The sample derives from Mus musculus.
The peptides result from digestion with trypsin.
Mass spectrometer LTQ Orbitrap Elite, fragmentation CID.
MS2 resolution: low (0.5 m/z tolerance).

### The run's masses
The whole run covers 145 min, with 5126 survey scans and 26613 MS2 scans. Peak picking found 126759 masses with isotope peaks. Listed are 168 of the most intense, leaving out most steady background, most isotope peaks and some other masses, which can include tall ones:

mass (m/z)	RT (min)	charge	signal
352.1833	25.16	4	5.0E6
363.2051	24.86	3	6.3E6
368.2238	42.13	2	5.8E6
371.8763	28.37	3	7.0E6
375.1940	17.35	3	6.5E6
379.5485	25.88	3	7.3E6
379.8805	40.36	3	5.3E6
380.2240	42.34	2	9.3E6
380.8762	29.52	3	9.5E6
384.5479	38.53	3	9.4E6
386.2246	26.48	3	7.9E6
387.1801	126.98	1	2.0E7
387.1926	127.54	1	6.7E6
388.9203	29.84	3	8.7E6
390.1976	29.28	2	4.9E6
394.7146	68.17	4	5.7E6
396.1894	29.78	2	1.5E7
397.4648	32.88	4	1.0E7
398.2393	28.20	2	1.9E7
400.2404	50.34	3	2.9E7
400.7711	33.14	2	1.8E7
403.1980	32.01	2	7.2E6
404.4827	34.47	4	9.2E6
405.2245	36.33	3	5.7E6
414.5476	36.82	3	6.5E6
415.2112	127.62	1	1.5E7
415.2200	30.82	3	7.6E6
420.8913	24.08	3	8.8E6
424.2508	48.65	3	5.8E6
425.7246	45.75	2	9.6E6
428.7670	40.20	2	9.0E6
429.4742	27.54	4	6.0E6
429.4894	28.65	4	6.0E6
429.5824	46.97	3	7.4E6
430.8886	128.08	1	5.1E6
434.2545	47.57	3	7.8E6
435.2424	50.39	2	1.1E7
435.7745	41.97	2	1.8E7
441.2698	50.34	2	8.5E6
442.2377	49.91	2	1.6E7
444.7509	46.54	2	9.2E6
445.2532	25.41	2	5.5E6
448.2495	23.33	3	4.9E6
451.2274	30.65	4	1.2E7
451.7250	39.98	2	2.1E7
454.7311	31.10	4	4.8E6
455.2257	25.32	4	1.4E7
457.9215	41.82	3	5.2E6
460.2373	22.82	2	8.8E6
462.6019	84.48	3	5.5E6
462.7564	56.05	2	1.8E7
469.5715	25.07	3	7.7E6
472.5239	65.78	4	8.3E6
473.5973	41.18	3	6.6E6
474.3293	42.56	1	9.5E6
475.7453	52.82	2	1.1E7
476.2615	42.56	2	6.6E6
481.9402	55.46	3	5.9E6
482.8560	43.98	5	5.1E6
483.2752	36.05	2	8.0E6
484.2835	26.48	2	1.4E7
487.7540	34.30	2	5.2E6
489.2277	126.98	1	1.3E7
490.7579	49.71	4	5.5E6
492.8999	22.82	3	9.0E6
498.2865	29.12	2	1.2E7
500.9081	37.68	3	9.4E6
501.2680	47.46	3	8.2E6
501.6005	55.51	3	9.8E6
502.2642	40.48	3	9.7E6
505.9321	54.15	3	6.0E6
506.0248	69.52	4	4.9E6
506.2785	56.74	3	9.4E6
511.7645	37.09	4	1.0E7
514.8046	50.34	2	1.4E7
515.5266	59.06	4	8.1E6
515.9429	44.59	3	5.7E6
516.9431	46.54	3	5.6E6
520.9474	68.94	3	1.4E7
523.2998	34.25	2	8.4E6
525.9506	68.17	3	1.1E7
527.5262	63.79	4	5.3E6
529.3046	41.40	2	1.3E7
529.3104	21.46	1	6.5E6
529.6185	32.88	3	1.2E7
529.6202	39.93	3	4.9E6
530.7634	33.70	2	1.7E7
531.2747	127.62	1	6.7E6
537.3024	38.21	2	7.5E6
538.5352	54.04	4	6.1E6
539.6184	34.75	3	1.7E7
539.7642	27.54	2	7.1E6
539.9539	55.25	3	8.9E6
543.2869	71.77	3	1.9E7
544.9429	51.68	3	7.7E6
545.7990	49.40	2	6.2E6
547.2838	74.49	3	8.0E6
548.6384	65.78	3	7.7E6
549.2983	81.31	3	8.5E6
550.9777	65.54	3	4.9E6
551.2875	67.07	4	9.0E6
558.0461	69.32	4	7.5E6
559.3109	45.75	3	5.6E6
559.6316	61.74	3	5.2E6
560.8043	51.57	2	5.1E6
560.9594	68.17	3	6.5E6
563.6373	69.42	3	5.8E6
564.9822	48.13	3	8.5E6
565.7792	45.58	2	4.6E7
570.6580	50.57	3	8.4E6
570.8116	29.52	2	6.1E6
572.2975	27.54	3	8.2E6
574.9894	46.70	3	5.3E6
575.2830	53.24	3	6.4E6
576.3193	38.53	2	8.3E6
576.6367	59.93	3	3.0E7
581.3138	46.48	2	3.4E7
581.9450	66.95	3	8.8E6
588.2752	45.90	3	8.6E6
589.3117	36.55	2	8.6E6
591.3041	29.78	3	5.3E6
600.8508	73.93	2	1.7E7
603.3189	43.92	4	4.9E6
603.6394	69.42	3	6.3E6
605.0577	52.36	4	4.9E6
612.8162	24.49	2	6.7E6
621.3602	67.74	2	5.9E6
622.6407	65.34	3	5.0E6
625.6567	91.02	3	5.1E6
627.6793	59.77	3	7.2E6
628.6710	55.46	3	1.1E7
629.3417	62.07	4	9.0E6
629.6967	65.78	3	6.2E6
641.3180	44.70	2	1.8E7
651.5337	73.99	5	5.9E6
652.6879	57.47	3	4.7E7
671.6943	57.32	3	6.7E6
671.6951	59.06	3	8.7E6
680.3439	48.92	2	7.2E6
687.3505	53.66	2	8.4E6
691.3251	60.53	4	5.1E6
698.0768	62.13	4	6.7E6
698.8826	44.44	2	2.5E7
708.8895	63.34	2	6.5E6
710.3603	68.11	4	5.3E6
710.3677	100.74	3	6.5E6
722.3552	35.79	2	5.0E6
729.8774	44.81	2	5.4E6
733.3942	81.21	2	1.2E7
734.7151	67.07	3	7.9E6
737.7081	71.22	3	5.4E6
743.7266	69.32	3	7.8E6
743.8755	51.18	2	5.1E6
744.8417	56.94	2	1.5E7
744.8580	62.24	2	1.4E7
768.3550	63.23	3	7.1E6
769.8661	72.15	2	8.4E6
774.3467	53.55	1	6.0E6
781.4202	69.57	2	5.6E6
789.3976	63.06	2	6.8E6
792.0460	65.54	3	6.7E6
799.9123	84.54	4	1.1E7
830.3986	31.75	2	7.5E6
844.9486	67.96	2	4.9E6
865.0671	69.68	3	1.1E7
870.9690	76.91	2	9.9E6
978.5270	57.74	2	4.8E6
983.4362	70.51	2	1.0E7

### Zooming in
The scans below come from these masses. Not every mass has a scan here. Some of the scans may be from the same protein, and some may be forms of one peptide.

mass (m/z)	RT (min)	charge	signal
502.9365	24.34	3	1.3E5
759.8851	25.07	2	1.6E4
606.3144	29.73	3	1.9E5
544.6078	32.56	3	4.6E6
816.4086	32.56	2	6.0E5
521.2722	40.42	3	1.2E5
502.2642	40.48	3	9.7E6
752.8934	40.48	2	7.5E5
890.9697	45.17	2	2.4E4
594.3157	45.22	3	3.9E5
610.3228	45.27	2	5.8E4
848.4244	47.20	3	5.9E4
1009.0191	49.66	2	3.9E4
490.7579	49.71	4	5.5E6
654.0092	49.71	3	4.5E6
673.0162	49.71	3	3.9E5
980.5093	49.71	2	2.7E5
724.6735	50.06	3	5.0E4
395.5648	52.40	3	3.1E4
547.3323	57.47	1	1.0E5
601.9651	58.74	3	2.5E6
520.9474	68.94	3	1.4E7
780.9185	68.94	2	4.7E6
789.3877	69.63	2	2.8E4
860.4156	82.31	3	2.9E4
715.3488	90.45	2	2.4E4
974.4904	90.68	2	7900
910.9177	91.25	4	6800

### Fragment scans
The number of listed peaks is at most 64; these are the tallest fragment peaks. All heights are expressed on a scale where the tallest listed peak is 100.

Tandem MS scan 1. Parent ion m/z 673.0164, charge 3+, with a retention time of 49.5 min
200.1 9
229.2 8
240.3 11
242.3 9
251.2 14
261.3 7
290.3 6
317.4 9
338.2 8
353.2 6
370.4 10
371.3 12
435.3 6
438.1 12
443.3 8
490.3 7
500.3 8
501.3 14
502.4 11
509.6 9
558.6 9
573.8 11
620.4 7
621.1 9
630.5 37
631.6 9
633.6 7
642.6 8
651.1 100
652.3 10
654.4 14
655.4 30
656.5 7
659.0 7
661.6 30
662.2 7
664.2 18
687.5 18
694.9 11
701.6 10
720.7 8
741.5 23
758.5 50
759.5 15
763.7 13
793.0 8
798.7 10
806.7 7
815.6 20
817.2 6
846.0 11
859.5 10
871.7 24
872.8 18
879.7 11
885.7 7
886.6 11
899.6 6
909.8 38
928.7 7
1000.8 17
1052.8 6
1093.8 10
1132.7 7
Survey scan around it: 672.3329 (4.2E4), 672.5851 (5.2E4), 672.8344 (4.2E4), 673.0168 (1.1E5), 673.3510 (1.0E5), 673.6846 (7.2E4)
Ions assigned:
871.7 y(7)
1000.8 y(8)
817.2 y(13)(2+)
909.8 y(14)(2+)
200.1 b(2)
500.3 b(4)
886.6 b(7)
509.6 b(8)(2+)
573.8 b(9)(2+)
815.6 b(13)(2+)
879.7 b(14)(2+)
370.4 y(3)-H2O
630.5 y(5) or y(10)(2+)
741.5 b(6)-NH3 or y(6)-NH3
758.5 y(6) or b(6)
Best match: AQK(cam)DEEKMEIQEIQLK
Estimated confidence: 55%
Next best: AQKDEEK(cam)MEIQEIQLK 5%; AQKD(cam)EEKMEIQEIQLK 5%; (cam)-AQKDEEKMEIQEIQLK 5%; something unlisted 30%
Source protein: Tropomyosin alpha-1 chain (Tpm1, P58771), if the peptide is right

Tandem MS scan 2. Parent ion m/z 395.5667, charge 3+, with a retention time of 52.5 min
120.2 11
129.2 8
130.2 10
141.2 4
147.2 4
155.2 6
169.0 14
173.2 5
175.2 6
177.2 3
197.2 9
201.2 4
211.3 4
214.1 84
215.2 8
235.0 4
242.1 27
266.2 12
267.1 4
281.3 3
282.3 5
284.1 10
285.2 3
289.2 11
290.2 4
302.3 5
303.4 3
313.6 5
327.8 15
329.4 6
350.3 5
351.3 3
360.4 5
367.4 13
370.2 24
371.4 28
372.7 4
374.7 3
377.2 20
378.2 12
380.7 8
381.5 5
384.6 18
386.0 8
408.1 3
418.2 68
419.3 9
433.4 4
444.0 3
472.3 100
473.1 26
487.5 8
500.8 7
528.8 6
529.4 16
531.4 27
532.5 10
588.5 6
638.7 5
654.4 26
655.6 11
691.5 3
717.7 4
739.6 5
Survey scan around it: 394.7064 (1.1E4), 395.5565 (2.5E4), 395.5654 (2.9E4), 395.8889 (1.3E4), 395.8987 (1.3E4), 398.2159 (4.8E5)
Ions assigned:
175.2 y(1)
418.2 y(3)
531.4 y(4)
266.2 y(4)(2+)
472.3 y(7)(2+)
129.2 b(1)
242.1 b(2)
370.2 b(3)
654.4 b(5)
327.8 b(5)(2+)
384.6 b(6)(2+)
214.1 a(2)
419.3 y(3) 13C
532.5 y(4) 13C
Best match: (cam)-ALQRQLKDR
Estimated confidence: 90%
Next best: none
Source protein: Cullin-associated NEDD8-dissociated protein 2 (Cand2, Q6ZQ73)

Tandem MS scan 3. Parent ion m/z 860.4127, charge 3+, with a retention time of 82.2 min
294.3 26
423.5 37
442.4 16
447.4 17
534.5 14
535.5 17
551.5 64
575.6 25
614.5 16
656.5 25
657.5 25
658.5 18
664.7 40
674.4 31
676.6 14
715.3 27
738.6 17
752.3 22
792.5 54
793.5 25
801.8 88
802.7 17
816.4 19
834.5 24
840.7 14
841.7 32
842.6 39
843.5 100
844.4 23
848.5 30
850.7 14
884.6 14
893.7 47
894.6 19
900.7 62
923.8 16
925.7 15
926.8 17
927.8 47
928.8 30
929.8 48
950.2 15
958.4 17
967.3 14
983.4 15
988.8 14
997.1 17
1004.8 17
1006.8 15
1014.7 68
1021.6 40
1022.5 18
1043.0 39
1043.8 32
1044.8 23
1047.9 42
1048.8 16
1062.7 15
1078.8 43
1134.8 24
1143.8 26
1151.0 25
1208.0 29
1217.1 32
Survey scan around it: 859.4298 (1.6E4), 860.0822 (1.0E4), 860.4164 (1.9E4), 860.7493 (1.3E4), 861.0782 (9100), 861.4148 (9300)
Ions assigned:
294.3 y(2)
423.5 y(3)
551.5 y(4)
664.7 y(5)
792.5 y(6)
893.7 y(7)
447.4 y(7)(2+)
1021.6 y(8)
1062.7 y(18)(2+)
715.3 b(13)(2+)
958.4 b(17)(2+)
1143.8 b(20)(2+)
1217.1 b(21)(2+)
534.5 y(4)-NH3
884.6 b(9)-NH3
1134.8 b(20)-H2O(2+)
793.5 y(6) 13C
1022.5 y(8) 13C
Best match: RIEGGSSN(deam)VFSM(ox)FEQTQIQEFK
Estimated confidence: 25%
Next best: RIEGGSSNVFSM(ox)FEQ(deam)TQIQEFK 20%; RIEGGSSNVFSM(ox)FEQTQ(deam)IQEFK 10%; RIEGGSSNVFSM(ox)FEQTQIQEFK at M+1 10%; something unlisted 35%
Source protein: Myosin regulatory light chain 2, ventricular/cardiac muscle isoform (Myl2, P51667), if the peptide is right

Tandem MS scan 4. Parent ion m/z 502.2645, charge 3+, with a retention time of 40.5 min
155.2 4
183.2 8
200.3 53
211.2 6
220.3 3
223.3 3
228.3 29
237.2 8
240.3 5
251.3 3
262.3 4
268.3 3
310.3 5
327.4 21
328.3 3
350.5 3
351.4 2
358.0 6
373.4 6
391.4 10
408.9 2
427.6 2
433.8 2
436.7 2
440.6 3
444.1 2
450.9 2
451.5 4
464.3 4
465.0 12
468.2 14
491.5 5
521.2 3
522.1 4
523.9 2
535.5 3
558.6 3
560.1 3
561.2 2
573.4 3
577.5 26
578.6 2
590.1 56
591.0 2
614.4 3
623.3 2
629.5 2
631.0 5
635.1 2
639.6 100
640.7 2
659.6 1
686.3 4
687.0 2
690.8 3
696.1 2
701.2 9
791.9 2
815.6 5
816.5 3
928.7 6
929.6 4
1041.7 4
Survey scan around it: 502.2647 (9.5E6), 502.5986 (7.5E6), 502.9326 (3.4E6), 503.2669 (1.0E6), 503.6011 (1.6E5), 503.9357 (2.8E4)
Ions assigned:
262.3 y(2)
391.4 y(3)
358.0 y(6)(2+)
815.6 y(7)
1041.7 y(9)
590.1 y(10)(2+)
639.6 y(11)(2+)
228.3 b(2)
327.4 b(3)
373.4 y(3)-H2O
200.3 a(2)
465.0 y(8)(2+) or b(8)(2+)
577.5 b(5) or y(5)
816.5 y(7) 13C
Best match: NLVHIITHGEEKD
Estimated confidence: 99%
Next best: none
Source protein: Myosin regulatory light chain 2, ventricular/cardiac muscle isoform (Myl2, P51667)

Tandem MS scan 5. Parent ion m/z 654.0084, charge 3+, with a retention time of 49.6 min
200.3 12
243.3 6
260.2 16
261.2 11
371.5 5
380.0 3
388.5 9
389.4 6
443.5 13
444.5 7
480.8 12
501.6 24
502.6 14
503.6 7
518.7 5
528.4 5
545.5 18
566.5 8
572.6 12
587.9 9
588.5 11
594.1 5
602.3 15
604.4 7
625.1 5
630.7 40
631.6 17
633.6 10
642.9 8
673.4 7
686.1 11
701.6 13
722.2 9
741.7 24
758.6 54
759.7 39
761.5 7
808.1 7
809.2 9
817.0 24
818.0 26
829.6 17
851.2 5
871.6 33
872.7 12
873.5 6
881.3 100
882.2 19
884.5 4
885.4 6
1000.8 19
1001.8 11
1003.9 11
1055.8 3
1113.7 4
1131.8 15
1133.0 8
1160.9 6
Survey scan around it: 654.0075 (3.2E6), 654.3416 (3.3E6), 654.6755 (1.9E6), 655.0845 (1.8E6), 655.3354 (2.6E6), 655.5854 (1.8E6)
Ions assigned:
388.5 y(3)
501.6 y(4)
758.6 y(6)
380.0 y(6)(2+)
871.6 y(7)
1000.8 y(8)
1131.8 y(9)
566.5 y(9)(2+)
817.0 y(13)(2+)
881.3 y(14)(2+)
587.9 y(14)(3+)
200.3 b(2)
443.5 b(4)
572.6 b(5)
701.6 b(6)
829.6 b(7)
480.8 b(8)(2+)
851.2 b(14)(2+)
243.3 y(2)-NH3
371.5 y(3)-NH3
741.7 y(6)-NH3
686.1 y(11)-H2O(2+)
808.1 y(13)-H2O(2+)
630.7 y(5) or y(10)(2+)
872.7 y(7) 13C
1001.8 y(8) 13C
1133.0 y(9) 13C
Best match: AQKDEEKMEIQEIQLK
Estimated confidence: 99%
Next best: none
Source protein: Tropomyosin alpha-1 chain (Tpm1, P58771)

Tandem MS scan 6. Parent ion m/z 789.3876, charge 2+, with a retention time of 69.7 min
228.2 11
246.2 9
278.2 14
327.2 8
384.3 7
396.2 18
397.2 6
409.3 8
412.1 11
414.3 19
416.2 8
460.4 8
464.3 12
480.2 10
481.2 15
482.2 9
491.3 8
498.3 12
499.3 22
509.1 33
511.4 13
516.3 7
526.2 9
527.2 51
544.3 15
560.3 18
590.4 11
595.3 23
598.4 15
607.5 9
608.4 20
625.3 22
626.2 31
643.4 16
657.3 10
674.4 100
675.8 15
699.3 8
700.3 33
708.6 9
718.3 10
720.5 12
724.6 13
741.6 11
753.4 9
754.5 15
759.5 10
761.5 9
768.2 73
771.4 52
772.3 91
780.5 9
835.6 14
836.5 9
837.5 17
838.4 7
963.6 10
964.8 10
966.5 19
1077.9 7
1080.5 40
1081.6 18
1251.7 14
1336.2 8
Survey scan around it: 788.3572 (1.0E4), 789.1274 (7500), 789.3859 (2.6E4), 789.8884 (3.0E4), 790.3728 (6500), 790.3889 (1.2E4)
Ions assigned:
278.2 y(2)
409.3 y(3)
480.2 y(4)
708.6 y(6)
837.5 y(7)
966.5 y(8)
1080.5 y(9)
1251.7 y(10)
626.2 y(10)(2+)
675.8 y(11)(2+)
228.2 b(2)
327.2 b(3)
498.3 b(4)
741.6 b(6)
481.2 b(4)-NH3
595.3 y(5) or b(5)-NH3
780.5 precursor-H2O(2+)
838.4 y(7) 13C
Best match: LNVK(carb)NEELDAMMK
Estimated confidence: 90%
Next best: none
Source protein: Myosin regulatory light chain 11 (Myl11, P97457)

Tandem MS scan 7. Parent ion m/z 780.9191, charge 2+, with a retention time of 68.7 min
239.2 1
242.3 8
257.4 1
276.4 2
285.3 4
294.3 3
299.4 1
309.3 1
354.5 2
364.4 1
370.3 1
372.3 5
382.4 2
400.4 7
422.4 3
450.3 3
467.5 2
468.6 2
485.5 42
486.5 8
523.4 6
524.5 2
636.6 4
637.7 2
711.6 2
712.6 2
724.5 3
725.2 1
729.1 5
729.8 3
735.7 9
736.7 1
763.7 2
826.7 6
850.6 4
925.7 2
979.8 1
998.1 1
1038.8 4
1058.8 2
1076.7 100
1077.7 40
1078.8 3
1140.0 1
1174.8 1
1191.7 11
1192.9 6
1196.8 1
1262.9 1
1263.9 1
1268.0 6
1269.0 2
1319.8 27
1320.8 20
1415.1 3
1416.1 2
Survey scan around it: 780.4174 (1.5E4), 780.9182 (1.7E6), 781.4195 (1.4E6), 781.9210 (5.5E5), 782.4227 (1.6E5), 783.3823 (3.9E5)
Ions assigned:
294.3 y(2)
422.4 y(4)
523.4 y(5)
636.6 y(6)
735.7 y(7)
850.6 y(8)
1076.7 y(10)
1191.7 y(11)
1319.8 y(13)
724.5 y(14)(2+)
242.3 b(2)
485.5 b(5)
711.6 b(7)
826.7 b(8)
925.7 b(9)
1038.8 b(10)
1196.8 b(12)
1268.0 b(13)
1415.1 b(14)
1058.8 y(10)-H2O
486.5 b(5) 13C
524.5 y(5) 13C
637.7 y(6) 13C
736.7 y(7) 13C
1077.7 y(10) 13C
1192.9 y(11) 13C
1269.0 b(13) 13C
1320.8 y(13) 13C
1416.1 b(14) 13C
Best match: LKGADPEDVITGAFK
Estimated confidence: 99%
Next best: none
Source protein: Myosin regulatory light chain 11 (Myl11, P97457)

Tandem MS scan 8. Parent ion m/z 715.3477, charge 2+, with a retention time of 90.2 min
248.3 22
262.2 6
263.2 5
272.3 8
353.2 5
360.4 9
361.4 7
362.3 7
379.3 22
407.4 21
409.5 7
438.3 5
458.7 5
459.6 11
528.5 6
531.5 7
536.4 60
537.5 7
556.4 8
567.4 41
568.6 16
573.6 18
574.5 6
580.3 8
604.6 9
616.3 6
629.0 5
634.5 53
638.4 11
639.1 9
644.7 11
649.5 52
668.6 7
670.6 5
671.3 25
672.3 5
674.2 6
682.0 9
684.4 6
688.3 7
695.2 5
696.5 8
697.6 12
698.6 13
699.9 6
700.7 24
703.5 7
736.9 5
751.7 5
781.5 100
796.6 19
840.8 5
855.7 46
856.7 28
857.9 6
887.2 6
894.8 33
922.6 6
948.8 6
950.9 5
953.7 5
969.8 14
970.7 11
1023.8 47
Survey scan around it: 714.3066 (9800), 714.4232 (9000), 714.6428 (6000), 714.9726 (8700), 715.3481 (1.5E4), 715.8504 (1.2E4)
Ions assigned:
537.5 y(4)
634.5 y(5)
781.5 y(6)
894.8 y(7)
1023.8 y(8)
407.4 b(2)
536.4 b(3)
649.5 b(4)
796.6 b(5)
379.3 a(2)
Best match: (cam)-YWEIFPNTFR
Estimated confidence: 75%
Next best: something unlisted 25%
Source protein: Decorin (Dcn, P28654), if the peptide is right

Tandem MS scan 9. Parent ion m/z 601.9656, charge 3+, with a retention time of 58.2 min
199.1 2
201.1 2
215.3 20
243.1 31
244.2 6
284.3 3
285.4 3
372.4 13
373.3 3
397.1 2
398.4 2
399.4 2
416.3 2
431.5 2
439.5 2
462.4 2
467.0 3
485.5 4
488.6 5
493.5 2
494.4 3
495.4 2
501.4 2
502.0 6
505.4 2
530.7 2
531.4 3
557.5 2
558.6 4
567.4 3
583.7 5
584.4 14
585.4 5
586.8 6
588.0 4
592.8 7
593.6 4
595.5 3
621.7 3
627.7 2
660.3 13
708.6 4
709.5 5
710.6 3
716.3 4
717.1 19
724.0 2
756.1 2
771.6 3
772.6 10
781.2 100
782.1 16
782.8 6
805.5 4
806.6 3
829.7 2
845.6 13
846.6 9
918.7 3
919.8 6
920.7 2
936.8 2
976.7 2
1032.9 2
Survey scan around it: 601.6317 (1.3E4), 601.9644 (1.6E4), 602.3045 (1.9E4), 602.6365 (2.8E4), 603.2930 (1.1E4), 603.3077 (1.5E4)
Ions assigned:
398.4 y(4)
660.3 y(6)
717.1 y(14)(2+)
845.6 y(16)(2+)
372.4 b(3)
215.3 b(4)(2+)
284.3 y(3)-NH3
781.2 y(15)(2+) or b(15)(2+)
373.3 b(3) 13C
Best match: (cam)-GEKGFPGFPGLDM(ox)PGPK
Estimated confidence: 15%
Next best: (cam)-GEKGFPGFPGLDMP(ox)GPK 15%; something unlisted 70%
Source protein: Collagen alpha-1(IV) chain (Col4a1, P02463), if the peptide is right

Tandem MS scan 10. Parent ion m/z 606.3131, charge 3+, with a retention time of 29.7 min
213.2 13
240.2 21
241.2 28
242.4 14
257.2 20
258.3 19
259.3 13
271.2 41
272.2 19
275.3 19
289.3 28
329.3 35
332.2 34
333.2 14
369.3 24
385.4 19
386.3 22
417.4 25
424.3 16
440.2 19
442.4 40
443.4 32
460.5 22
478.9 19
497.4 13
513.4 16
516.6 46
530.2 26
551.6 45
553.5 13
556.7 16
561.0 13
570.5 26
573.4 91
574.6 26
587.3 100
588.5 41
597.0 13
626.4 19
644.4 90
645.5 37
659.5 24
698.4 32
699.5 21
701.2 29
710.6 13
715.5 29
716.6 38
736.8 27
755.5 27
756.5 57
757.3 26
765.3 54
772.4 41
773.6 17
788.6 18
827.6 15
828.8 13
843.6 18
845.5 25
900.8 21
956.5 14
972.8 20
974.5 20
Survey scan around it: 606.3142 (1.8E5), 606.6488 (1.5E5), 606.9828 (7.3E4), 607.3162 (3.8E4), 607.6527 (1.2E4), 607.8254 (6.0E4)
Ions assigned:
275.3 y(2)
516.6 y(4)
587.3 y(5)
715.5 y(6)
843.6 y(7)
644.4 y(10)(2+)
701.2 y(11)(2+)
765.3 y(12)(2+)
289.3 b(2)
530.2 b(4)
659.5 b(5)
845.5 b(6)
974.5 b(7)
551.6 b(8)(2+)
385.4 y(3)-H2O
271.2 b(2)-H2O
588.5 y(5) 13C
Best match: C(cam)KQLEE(cam)EQQALQKK
Estimated confidence: 40%
Next best: C(cam)KQLE(cam)EEQQALQKK 15%; C(cam)KQLEEE(cam)QQALQKK 10%; C(cam)KQLEEEQQALQK(cam)K 5%; something unlisted 30%
Source protein: Tropomyosin beta chain (Tpm2, P58774), if the peptide is right

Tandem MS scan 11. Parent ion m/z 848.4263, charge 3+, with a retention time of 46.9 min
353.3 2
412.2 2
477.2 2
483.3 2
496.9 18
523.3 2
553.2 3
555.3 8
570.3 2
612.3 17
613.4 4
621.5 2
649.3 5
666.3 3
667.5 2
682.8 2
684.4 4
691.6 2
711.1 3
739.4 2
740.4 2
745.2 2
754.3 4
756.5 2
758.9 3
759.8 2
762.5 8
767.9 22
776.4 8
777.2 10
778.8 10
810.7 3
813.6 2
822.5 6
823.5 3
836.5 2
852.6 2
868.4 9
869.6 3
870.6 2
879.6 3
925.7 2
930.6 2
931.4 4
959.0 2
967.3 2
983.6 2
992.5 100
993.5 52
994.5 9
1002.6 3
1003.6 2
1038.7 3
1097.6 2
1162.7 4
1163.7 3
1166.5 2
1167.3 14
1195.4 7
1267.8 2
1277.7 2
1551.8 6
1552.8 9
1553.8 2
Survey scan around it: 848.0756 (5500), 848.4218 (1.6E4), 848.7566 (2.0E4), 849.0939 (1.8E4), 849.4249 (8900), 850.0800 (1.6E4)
Ions assigned:
778.8 y(7)
992.5 y(9)
496.9 y(9)(2+)
930.6 y(19)(2+)
762.5 y(23)(3+)
612.3 b(5)
1038.7 b(10)
776.4 b(16)(2+)
666.3 b(6)-NH3
822.5 b(8)-NH3
613.4 b(5) 13C
823.5 b(8)-NH3 13C
993.5 y(9) 13C
Best match: QEPEQAGVAKDASAAPDVSLSKDTK at M+1
Estimated confidence: 35%
Next best: something unlisted 65%
Source protein: Polycomb group protein ASXL1 (Asxl1, P59598), if the peptide is right

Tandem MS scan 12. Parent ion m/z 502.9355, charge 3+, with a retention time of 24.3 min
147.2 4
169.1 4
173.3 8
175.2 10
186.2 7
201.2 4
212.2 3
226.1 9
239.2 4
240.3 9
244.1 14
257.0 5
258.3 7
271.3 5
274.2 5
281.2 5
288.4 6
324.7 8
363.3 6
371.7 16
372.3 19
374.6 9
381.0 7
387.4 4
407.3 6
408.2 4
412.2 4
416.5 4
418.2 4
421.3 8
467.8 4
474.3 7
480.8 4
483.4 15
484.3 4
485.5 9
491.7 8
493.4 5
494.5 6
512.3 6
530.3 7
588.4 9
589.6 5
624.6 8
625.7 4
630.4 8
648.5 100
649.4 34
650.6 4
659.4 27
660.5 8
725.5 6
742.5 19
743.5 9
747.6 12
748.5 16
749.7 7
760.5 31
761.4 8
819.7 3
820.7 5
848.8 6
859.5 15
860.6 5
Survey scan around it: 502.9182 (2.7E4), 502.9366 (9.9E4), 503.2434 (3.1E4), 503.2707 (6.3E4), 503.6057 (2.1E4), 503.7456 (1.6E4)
Ions assigned:
147.2 y(1)
648.5 y(5)
747.6 y(6)
374.6 y(6)(2+)
271.3 b(2)
530.3 b(5)
659.4 b(6)
760.5 b(7)
859.5 b(8)
483.4 y(4)-H2O
630.4 y(5)-H2O
512.3 b(5)-H2O
742.5 b(7)-H2O
421.3 b(8)-H2O(2+)
244.1 y(2) or y(6)-H2O(3+)
372.3 y(3) or b(3)
484.3 y(4)-H2O 13C
649.4 y(5) 13C
660.5 b(6) 13C
743.5 b(7)-H2O 13C
761.4 b(7) 13C
860.6 b(8) 13C
Best match: NRTGTETVFEKPK
Estimated confidence: 99%
Next best: none
Source protein: Musculoskeletal embryonic nuclear protein 1 (Mustn1, Q99JI1)

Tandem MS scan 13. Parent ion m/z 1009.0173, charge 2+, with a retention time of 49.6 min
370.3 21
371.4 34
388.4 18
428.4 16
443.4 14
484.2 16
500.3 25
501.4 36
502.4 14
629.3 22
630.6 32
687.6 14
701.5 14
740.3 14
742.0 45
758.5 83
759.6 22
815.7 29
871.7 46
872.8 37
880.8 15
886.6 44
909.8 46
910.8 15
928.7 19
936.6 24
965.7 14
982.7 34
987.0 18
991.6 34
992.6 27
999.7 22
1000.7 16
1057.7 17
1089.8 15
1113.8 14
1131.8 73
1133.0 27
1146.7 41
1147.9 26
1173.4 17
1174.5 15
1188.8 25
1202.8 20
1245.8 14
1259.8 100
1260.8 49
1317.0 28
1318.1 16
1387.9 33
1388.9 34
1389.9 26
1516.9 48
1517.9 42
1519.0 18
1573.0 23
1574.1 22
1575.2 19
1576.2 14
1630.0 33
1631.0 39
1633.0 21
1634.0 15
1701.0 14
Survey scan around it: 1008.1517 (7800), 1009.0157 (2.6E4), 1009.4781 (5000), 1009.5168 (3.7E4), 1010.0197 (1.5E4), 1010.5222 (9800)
Ions assigned:
388.4 y(3)
630.6 y(5)
871.7 y(7)
1131.8 y(9)
1388.9 y(11)
1633.0 y(13)
500.3 b(4)
629.3 b(5)
758.5 b(6)
886.6 b(7)
1146.7 b(9)
1387.9 b(11)
1516.9 b(12)
1630.0 b(13)
815.7 b(13)(2+)
371.4 y(3)-NH3
1113.8 y(9)-H2O
999.7 b(8)-H2O
1259.8 y(10) or b(10)
759.6 b(6) 13C
1133.0 y(9) 13C
1147.9 b(9) 13C
1389.9 y(11) 13C
1631.0 b(13) 13C
1634.0 y(13) 13C
Best match: (cam)-AQKDEEKMEIQEIQLK
Estimated confidence: 40%
Next best: AQK(cam)DEEKMEIQEIQLK 30%; something unlisted 30%
Source protein: Tropomyosin alpha-1 chain (Tpm1, P58771), if the peptide is right

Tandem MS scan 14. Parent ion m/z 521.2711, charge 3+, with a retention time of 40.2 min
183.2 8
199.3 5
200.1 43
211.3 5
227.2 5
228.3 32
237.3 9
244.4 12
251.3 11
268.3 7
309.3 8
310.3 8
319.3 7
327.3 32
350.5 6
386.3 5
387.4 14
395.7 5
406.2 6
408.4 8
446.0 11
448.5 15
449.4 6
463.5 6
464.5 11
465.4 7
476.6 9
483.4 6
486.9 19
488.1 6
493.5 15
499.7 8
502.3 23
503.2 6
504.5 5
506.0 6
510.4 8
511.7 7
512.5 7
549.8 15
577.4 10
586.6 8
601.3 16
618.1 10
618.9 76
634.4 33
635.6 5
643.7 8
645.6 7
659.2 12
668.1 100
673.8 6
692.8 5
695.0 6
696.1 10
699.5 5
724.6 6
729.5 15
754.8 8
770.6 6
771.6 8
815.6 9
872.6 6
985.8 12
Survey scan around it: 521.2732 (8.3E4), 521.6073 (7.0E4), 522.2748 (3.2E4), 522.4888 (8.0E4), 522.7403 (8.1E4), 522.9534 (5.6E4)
Ions assigned:
319.3 y(2)
448.5 y(3)
577.4 y(4)
634.4 y(5)
771.6 y(6)
386.3 y(6)(2+)
872.6 y(7)
668.1 y(11)(2+)
446.0 y(11)(3+)
724.6 y(12)(2+)
228.3 b(2)
327.3 b(3)
464.5 b(4)
659.2 y(11)-H2O(2+)
211.3 b(2)-NH3
309.3 b(3)-H2O
387.4 b(7)-H2O(2+)
200.1 a(2)
493.5 y(8)(2+) or b(9)(2+)
549.8 y(9)(2+) or b(10)-NH3(2+)
985.8 b(9) or y(8)
635.6 y(5) 13C
Best match: NLVHIITHGEEK(cam)D
Estimated confidence: 45%
Next best: NLVHIITHGEEKD(cam) 10%; NLVHIITHGEE(cam)KD 5%; something unlisted 40%
Source protein: Myosin regulatory light chain 2, ventricular/cardiac muscle isoform (Myl2, P51667), if the peptide is right

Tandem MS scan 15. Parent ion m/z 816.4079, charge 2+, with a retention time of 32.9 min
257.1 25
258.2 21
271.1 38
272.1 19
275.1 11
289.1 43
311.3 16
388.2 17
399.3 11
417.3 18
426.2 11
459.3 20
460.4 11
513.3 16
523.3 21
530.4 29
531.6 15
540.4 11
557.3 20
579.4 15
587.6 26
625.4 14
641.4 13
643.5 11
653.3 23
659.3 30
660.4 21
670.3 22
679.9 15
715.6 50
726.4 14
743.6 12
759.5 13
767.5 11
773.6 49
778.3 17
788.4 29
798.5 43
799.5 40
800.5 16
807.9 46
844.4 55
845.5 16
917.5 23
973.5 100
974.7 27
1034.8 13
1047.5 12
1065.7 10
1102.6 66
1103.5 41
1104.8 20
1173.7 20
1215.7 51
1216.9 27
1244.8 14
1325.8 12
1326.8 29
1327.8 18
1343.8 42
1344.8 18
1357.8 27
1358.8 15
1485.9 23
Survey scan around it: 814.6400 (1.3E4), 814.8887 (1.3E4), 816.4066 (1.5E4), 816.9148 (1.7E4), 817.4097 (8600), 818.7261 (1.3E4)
Ions assigned:
275.1 y(2)
388.2 y(3)
459.3 y(4)
587.6 y(5)
715.6 y(6)
844.4 y(7)
973.5 y(8)
1102.6 y(9)
1215.7 y(10)
1343.8 y(11)
289.1 b(2)
417.3 b(3)
530.4 b(4)
659.3 b(5)
788.4 b(6)
917.5 b(7)
1173.7 b(9)
1244.8 b(10)
1357.8 b(11)
1485.9 b(12)
743.6 b(12)(2+)
1325.8 y(11)-H2O
1326.8 y(11)-NH3
271.1 b(2)-H2O
399.3 b(3)-H2O
513.3 b(4)-NH3
641.4 b(5)-H2O
845.5 y(7) 13C
1103.5 y(9) 13C
1216.9 y(10) 13C
1327.8 y(11)-NH3 13C
1344.8 y(11) 13C
1358.8 b(11) 13C
Best match: C(cam)KQLEEEQQALQK
Estimated confidence: 99%
Next best: none
Source protein: Tropomyosin beta chain (Tpm2, P58774)

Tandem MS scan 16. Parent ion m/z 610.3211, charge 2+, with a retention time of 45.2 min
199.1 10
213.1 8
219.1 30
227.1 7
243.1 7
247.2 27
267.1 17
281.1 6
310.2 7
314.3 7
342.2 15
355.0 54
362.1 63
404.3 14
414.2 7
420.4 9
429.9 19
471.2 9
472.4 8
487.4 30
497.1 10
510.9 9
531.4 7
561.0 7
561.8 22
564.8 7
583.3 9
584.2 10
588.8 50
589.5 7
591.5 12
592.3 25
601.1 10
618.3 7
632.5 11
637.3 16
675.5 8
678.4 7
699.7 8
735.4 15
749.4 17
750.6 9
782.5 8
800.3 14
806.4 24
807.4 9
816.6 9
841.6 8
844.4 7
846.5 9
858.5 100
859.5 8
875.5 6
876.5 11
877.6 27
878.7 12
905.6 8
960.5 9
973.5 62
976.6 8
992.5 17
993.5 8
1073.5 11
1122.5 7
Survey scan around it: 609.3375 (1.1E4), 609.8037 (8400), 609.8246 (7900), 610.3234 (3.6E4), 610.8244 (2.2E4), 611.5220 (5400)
Ions assigned:
404.3 y(4)
632.5 y(6)
858.5 y(8)
429.9 y(8)(2+)
973.5 y(9)
487.4 y(9)(2+)
561.0 y(10)(2+)
247.2 b(2)
362.1 b(3)
816.6 b(7)
960.5 b(9)
1073.5 b(10)
243.1 y(2)-NH3
841.6 y(8)-NH3
219.1 a(2)
859.5 y(8) 13C
Best match: VFDPEGK(carb)GSLK
Estimated confidence: 80%
Next best: something unlisted 20%
Source protein: Myosin regulatory light chain 2, ventricular/cardiac muscle isoform (Myl2, P51667), if the peptide is right

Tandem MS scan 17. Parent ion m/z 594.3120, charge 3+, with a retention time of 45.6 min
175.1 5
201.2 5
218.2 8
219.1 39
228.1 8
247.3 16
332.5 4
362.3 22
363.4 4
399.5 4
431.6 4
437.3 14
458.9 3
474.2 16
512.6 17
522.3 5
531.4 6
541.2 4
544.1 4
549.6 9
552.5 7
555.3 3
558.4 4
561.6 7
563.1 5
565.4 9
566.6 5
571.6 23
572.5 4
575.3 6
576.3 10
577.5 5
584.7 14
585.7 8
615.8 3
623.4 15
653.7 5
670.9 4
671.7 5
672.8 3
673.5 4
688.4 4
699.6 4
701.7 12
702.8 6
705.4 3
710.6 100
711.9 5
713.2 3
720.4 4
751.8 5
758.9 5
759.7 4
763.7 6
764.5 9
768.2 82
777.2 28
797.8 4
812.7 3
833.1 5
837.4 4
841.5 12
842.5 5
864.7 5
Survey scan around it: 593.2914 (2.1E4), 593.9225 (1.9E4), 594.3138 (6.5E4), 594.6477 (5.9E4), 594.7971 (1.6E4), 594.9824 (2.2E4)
Ions assigned:
437.3 y(3)
552.5 y(4)
623.4 y(5)
710.6 y(13)(2+)
474.2 y(13)(3+)
768.2 y(14)(2+)
512.6 y(14)(3+)
841.5 y(15)(2+)
247.3 b(2)
362.3 b(3)
701.7 y(13)-H2O(2+)
219.1 a(2)
363.4 b(3) 13C
Best match: VFDPEGKGSLKADYVR
Estimated confidence: 99%
Next best: none
Source protein: Myosin regulatory light chain 2, ventricular/cardiac muscle isoform (Myl2, P51667)

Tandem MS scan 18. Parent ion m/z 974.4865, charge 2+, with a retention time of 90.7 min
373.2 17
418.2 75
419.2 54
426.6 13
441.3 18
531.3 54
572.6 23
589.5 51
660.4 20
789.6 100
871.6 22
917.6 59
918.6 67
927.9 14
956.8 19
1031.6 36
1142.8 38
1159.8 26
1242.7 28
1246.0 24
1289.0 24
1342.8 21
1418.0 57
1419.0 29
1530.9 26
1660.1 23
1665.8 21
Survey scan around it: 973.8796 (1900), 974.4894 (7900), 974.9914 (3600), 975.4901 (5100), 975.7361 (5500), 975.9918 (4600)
Ions assigned:
589.5 y(5)
917.6 y(8)
1159.8 y(10)
1289.0 y(11)
1418.0 y(12)
1530.9 y(13)
1660.1 y(14)
418.2 b(3)
531.3 b(4)
660.4 b(5)
918.6 b(7)
1031.6 b(8)
572.6 y(5)-NH3
1242.7 b(10)-H2O
1342.8 b(11)-NH3
789.6 y(7) or b(6)
1142.8 y(10)-NH3 or b(9)-NH3
1419.0 y(12) 13C
Best match: (cam)-C(cam)AELEEELKTVTNNLK
Estimated confidence: 75%
Next best: something unlisted 25%
Source protein: Tropomyosin alpha-1 chain (Tpm1, P58771), if the peptide is right

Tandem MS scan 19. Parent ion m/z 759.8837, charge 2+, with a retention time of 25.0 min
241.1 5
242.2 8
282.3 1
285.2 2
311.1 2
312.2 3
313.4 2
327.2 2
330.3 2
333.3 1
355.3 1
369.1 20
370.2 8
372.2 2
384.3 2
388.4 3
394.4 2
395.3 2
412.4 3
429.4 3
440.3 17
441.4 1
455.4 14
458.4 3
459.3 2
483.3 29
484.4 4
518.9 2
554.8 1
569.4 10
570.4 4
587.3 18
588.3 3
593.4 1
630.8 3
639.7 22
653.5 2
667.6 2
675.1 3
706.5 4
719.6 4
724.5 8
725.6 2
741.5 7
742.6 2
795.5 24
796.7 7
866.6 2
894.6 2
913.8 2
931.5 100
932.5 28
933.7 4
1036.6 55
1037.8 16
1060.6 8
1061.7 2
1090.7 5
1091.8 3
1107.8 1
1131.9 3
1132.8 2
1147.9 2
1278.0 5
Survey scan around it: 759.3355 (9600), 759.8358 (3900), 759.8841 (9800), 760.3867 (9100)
Ions assigned: nothing assigned
Best match: no peptide assigned

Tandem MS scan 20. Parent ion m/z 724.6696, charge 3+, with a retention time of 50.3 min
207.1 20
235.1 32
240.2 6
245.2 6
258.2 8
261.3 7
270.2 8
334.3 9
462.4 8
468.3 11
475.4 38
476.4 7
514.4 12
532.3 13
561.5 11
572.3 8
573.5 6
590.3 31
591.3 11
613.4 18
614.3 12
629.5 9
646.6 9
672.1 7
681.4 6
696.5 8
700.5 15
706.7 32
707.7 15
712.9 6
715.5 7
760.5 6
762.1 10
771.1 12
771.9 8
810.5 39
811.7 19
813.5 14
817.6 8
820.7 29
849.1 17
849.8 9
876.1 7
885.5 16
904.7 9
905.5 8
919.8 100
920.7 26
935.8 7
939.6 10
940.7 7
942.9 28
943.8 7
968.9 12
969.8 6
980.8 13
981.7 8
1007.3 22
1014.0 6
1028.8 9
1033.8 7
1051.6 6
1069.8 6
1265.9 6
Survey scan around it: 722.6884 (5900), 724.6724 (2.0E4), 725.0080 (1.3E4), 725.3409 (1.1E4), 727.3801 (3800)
Ions assigned:
561.5 y(10)(2+)
706.7 y(12)(2+)
820.7 y(14)(2+)
885.5 y(15)(2+)
942.9 y(16)(2+)
1007.3 y(17)(2+)
672.1 y(17)(3+)
532.3 b(5)
760.5 b(7)
1051.6 b(9)
849.1 b(15)(2+)
590.3 b(16)(3+)
258.2 y(2)-H2O
270.2 b(3)-H2O
613.4 b(6)-H2O
Best match: GTEDEVEKYSESVKDAQ(deam)EK
Estimated confidence: 50%
Next best: GTEDEVEKYSESVKDAQEK at M+1 5%; something unlisted 45%
Source protein: Tropomyosin beta chain (Tpm2, P58774), if the peptide is right

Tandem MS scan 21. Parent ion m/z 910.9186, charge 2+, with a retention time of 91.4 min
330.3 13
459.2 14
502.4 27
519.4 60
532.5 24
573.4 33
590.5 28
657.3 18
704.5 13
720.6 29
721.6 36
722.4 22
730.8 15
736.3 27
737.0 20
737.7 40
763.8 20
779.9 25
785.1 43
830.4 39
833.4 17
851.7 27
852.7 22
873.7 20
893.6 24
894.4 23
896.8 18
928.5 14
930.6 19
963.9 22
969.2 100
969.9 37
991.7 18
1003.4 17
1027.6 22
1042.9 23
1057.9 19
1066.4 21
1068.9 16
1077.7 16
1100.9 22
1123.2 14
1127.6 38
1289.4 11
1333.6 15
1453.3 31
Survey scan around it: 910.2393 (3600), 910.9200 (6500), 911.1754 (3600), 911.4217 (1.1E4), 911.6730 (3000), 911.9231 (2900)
Ions assigned:
969.9 y(9)
1100.9 y(10)
720.6 b(6)
851.7 b(7)
502.4 y(5)-H2O
833.4 b(7)-H2O
Best match: DQTFEVMLAQHNGSDK at M+1
Estimated confidence: 35%
Next best: something unlisted 65%
Source protein: Coiled-coil domain-containing protein 62 (Ccdc62, E9PVD1), if the peptide is right

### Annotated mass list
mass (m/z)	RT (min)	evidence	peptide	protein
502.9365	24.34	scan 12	NRTGTETVFEKPK	Mustn1
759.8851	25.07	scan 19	unlabelled	-
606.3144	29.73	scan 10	C(cam)KQLEE(cam)EQQALQKK (only a guess)	Tpm2, if the peptide is right
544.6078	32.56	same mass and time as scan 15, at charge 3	C(cam)KQLEEEQQALQK	Tpm2
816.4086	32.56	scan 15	C(cam)KQLEEEQQALQK	Tpm2
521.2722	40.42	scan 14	NLVHIITHGEEK(cam)D (only a guess)	Myl2, if the peptide is right
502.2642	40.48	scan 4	NLVHIITHGEEKD	Myl2
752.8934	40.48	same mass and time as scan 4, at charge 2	NLVHIITHGEEKD	Myl2
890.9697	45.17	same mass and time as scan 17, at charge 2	VFDPEGKGSLKADYVR	Myl2
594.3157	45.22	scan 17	VFDPEGKGSLKADYVR	Myl2
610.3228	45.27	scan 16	VFDPEGK(carb)GSLK (uncertain)	Myl2, if the peptide is right
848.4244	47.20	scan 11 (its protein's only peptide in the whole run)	QEPEQAGVAKDASAAPDVSLSKDTK at M+1 (only a guess)	Asxl1, if the peptide is right (rests on one peptide)
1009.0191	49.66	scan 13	(cam)-AQKDEEKMEIQEIQLK (only a guess)	Tpm1, if the peptide is right
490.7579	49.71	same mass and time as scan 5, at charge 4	AQKDEEKMEIQEIQLK	Tpm1
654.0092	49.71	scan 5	AQKDEEKMEIQEIQLK	Tpm1
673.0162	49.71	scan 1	AQK(cam)DEEKMEIQEIQLK (uncertain)	Tpm1, if the peptide is right
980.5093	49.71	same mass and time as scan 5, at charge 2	AQKDEEKMEIQEIQLK	Tpm1
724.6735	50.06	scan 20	GTEDEVEKYSESVKDAQ(deam)EK (uncertain)	Tpm2, if the peptide is right
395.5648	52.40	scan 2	(cam)-ALQRQLKDR	Cand2
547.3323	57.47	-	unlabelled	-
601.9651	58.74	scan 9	(cam)-GEKGFPGFPGLDM(ox)PGPK (only a guess)	Col4a1, if the peptide is right
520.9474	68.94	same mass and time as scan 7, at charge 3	LKGADPEDVITGAFK	Myl11
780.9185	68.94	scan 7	LKGADPEDVITGAFK	Myl11
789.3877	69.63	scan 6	LNVK(carb)NEELDAMMK	Myl11
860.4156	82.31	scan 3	RIEGGSSN(deam)VFSM(ox)FEQTQIQEFK (only a guess)	Myl2, if the peptide is right
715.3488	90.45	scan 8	(cam)-YWEIFPNTFR (uncertain)	Dcn, if the peptide is right
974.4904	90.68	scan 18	(cam)-C(cam)AELEEELKTVTNNLK (uncertain)	Tpm1, if the peptide is right
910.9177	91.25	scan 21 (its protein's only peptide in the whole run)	DQTFEVMLAQHNGSDK at M+1 (only a guess)	Ccdc62, if the peptide is right (rests on one peptide)

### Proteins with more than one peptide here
- Scans 4 and 17: 2 peptides of Myosin regulatory light chain 2, ventricular/cardiac muscle isoform (Myl2, P51667). These scans cover residues 105-120 and 154-166 of its 166 residues. Scans 3, 14 and 16 may belong here too.
- Scans 6 and 7: 2 peptides of Myosin regulatory light chain 11 (Myl11, P97457). These scans cover residues 60-72 and 91-105 of its 169 residues.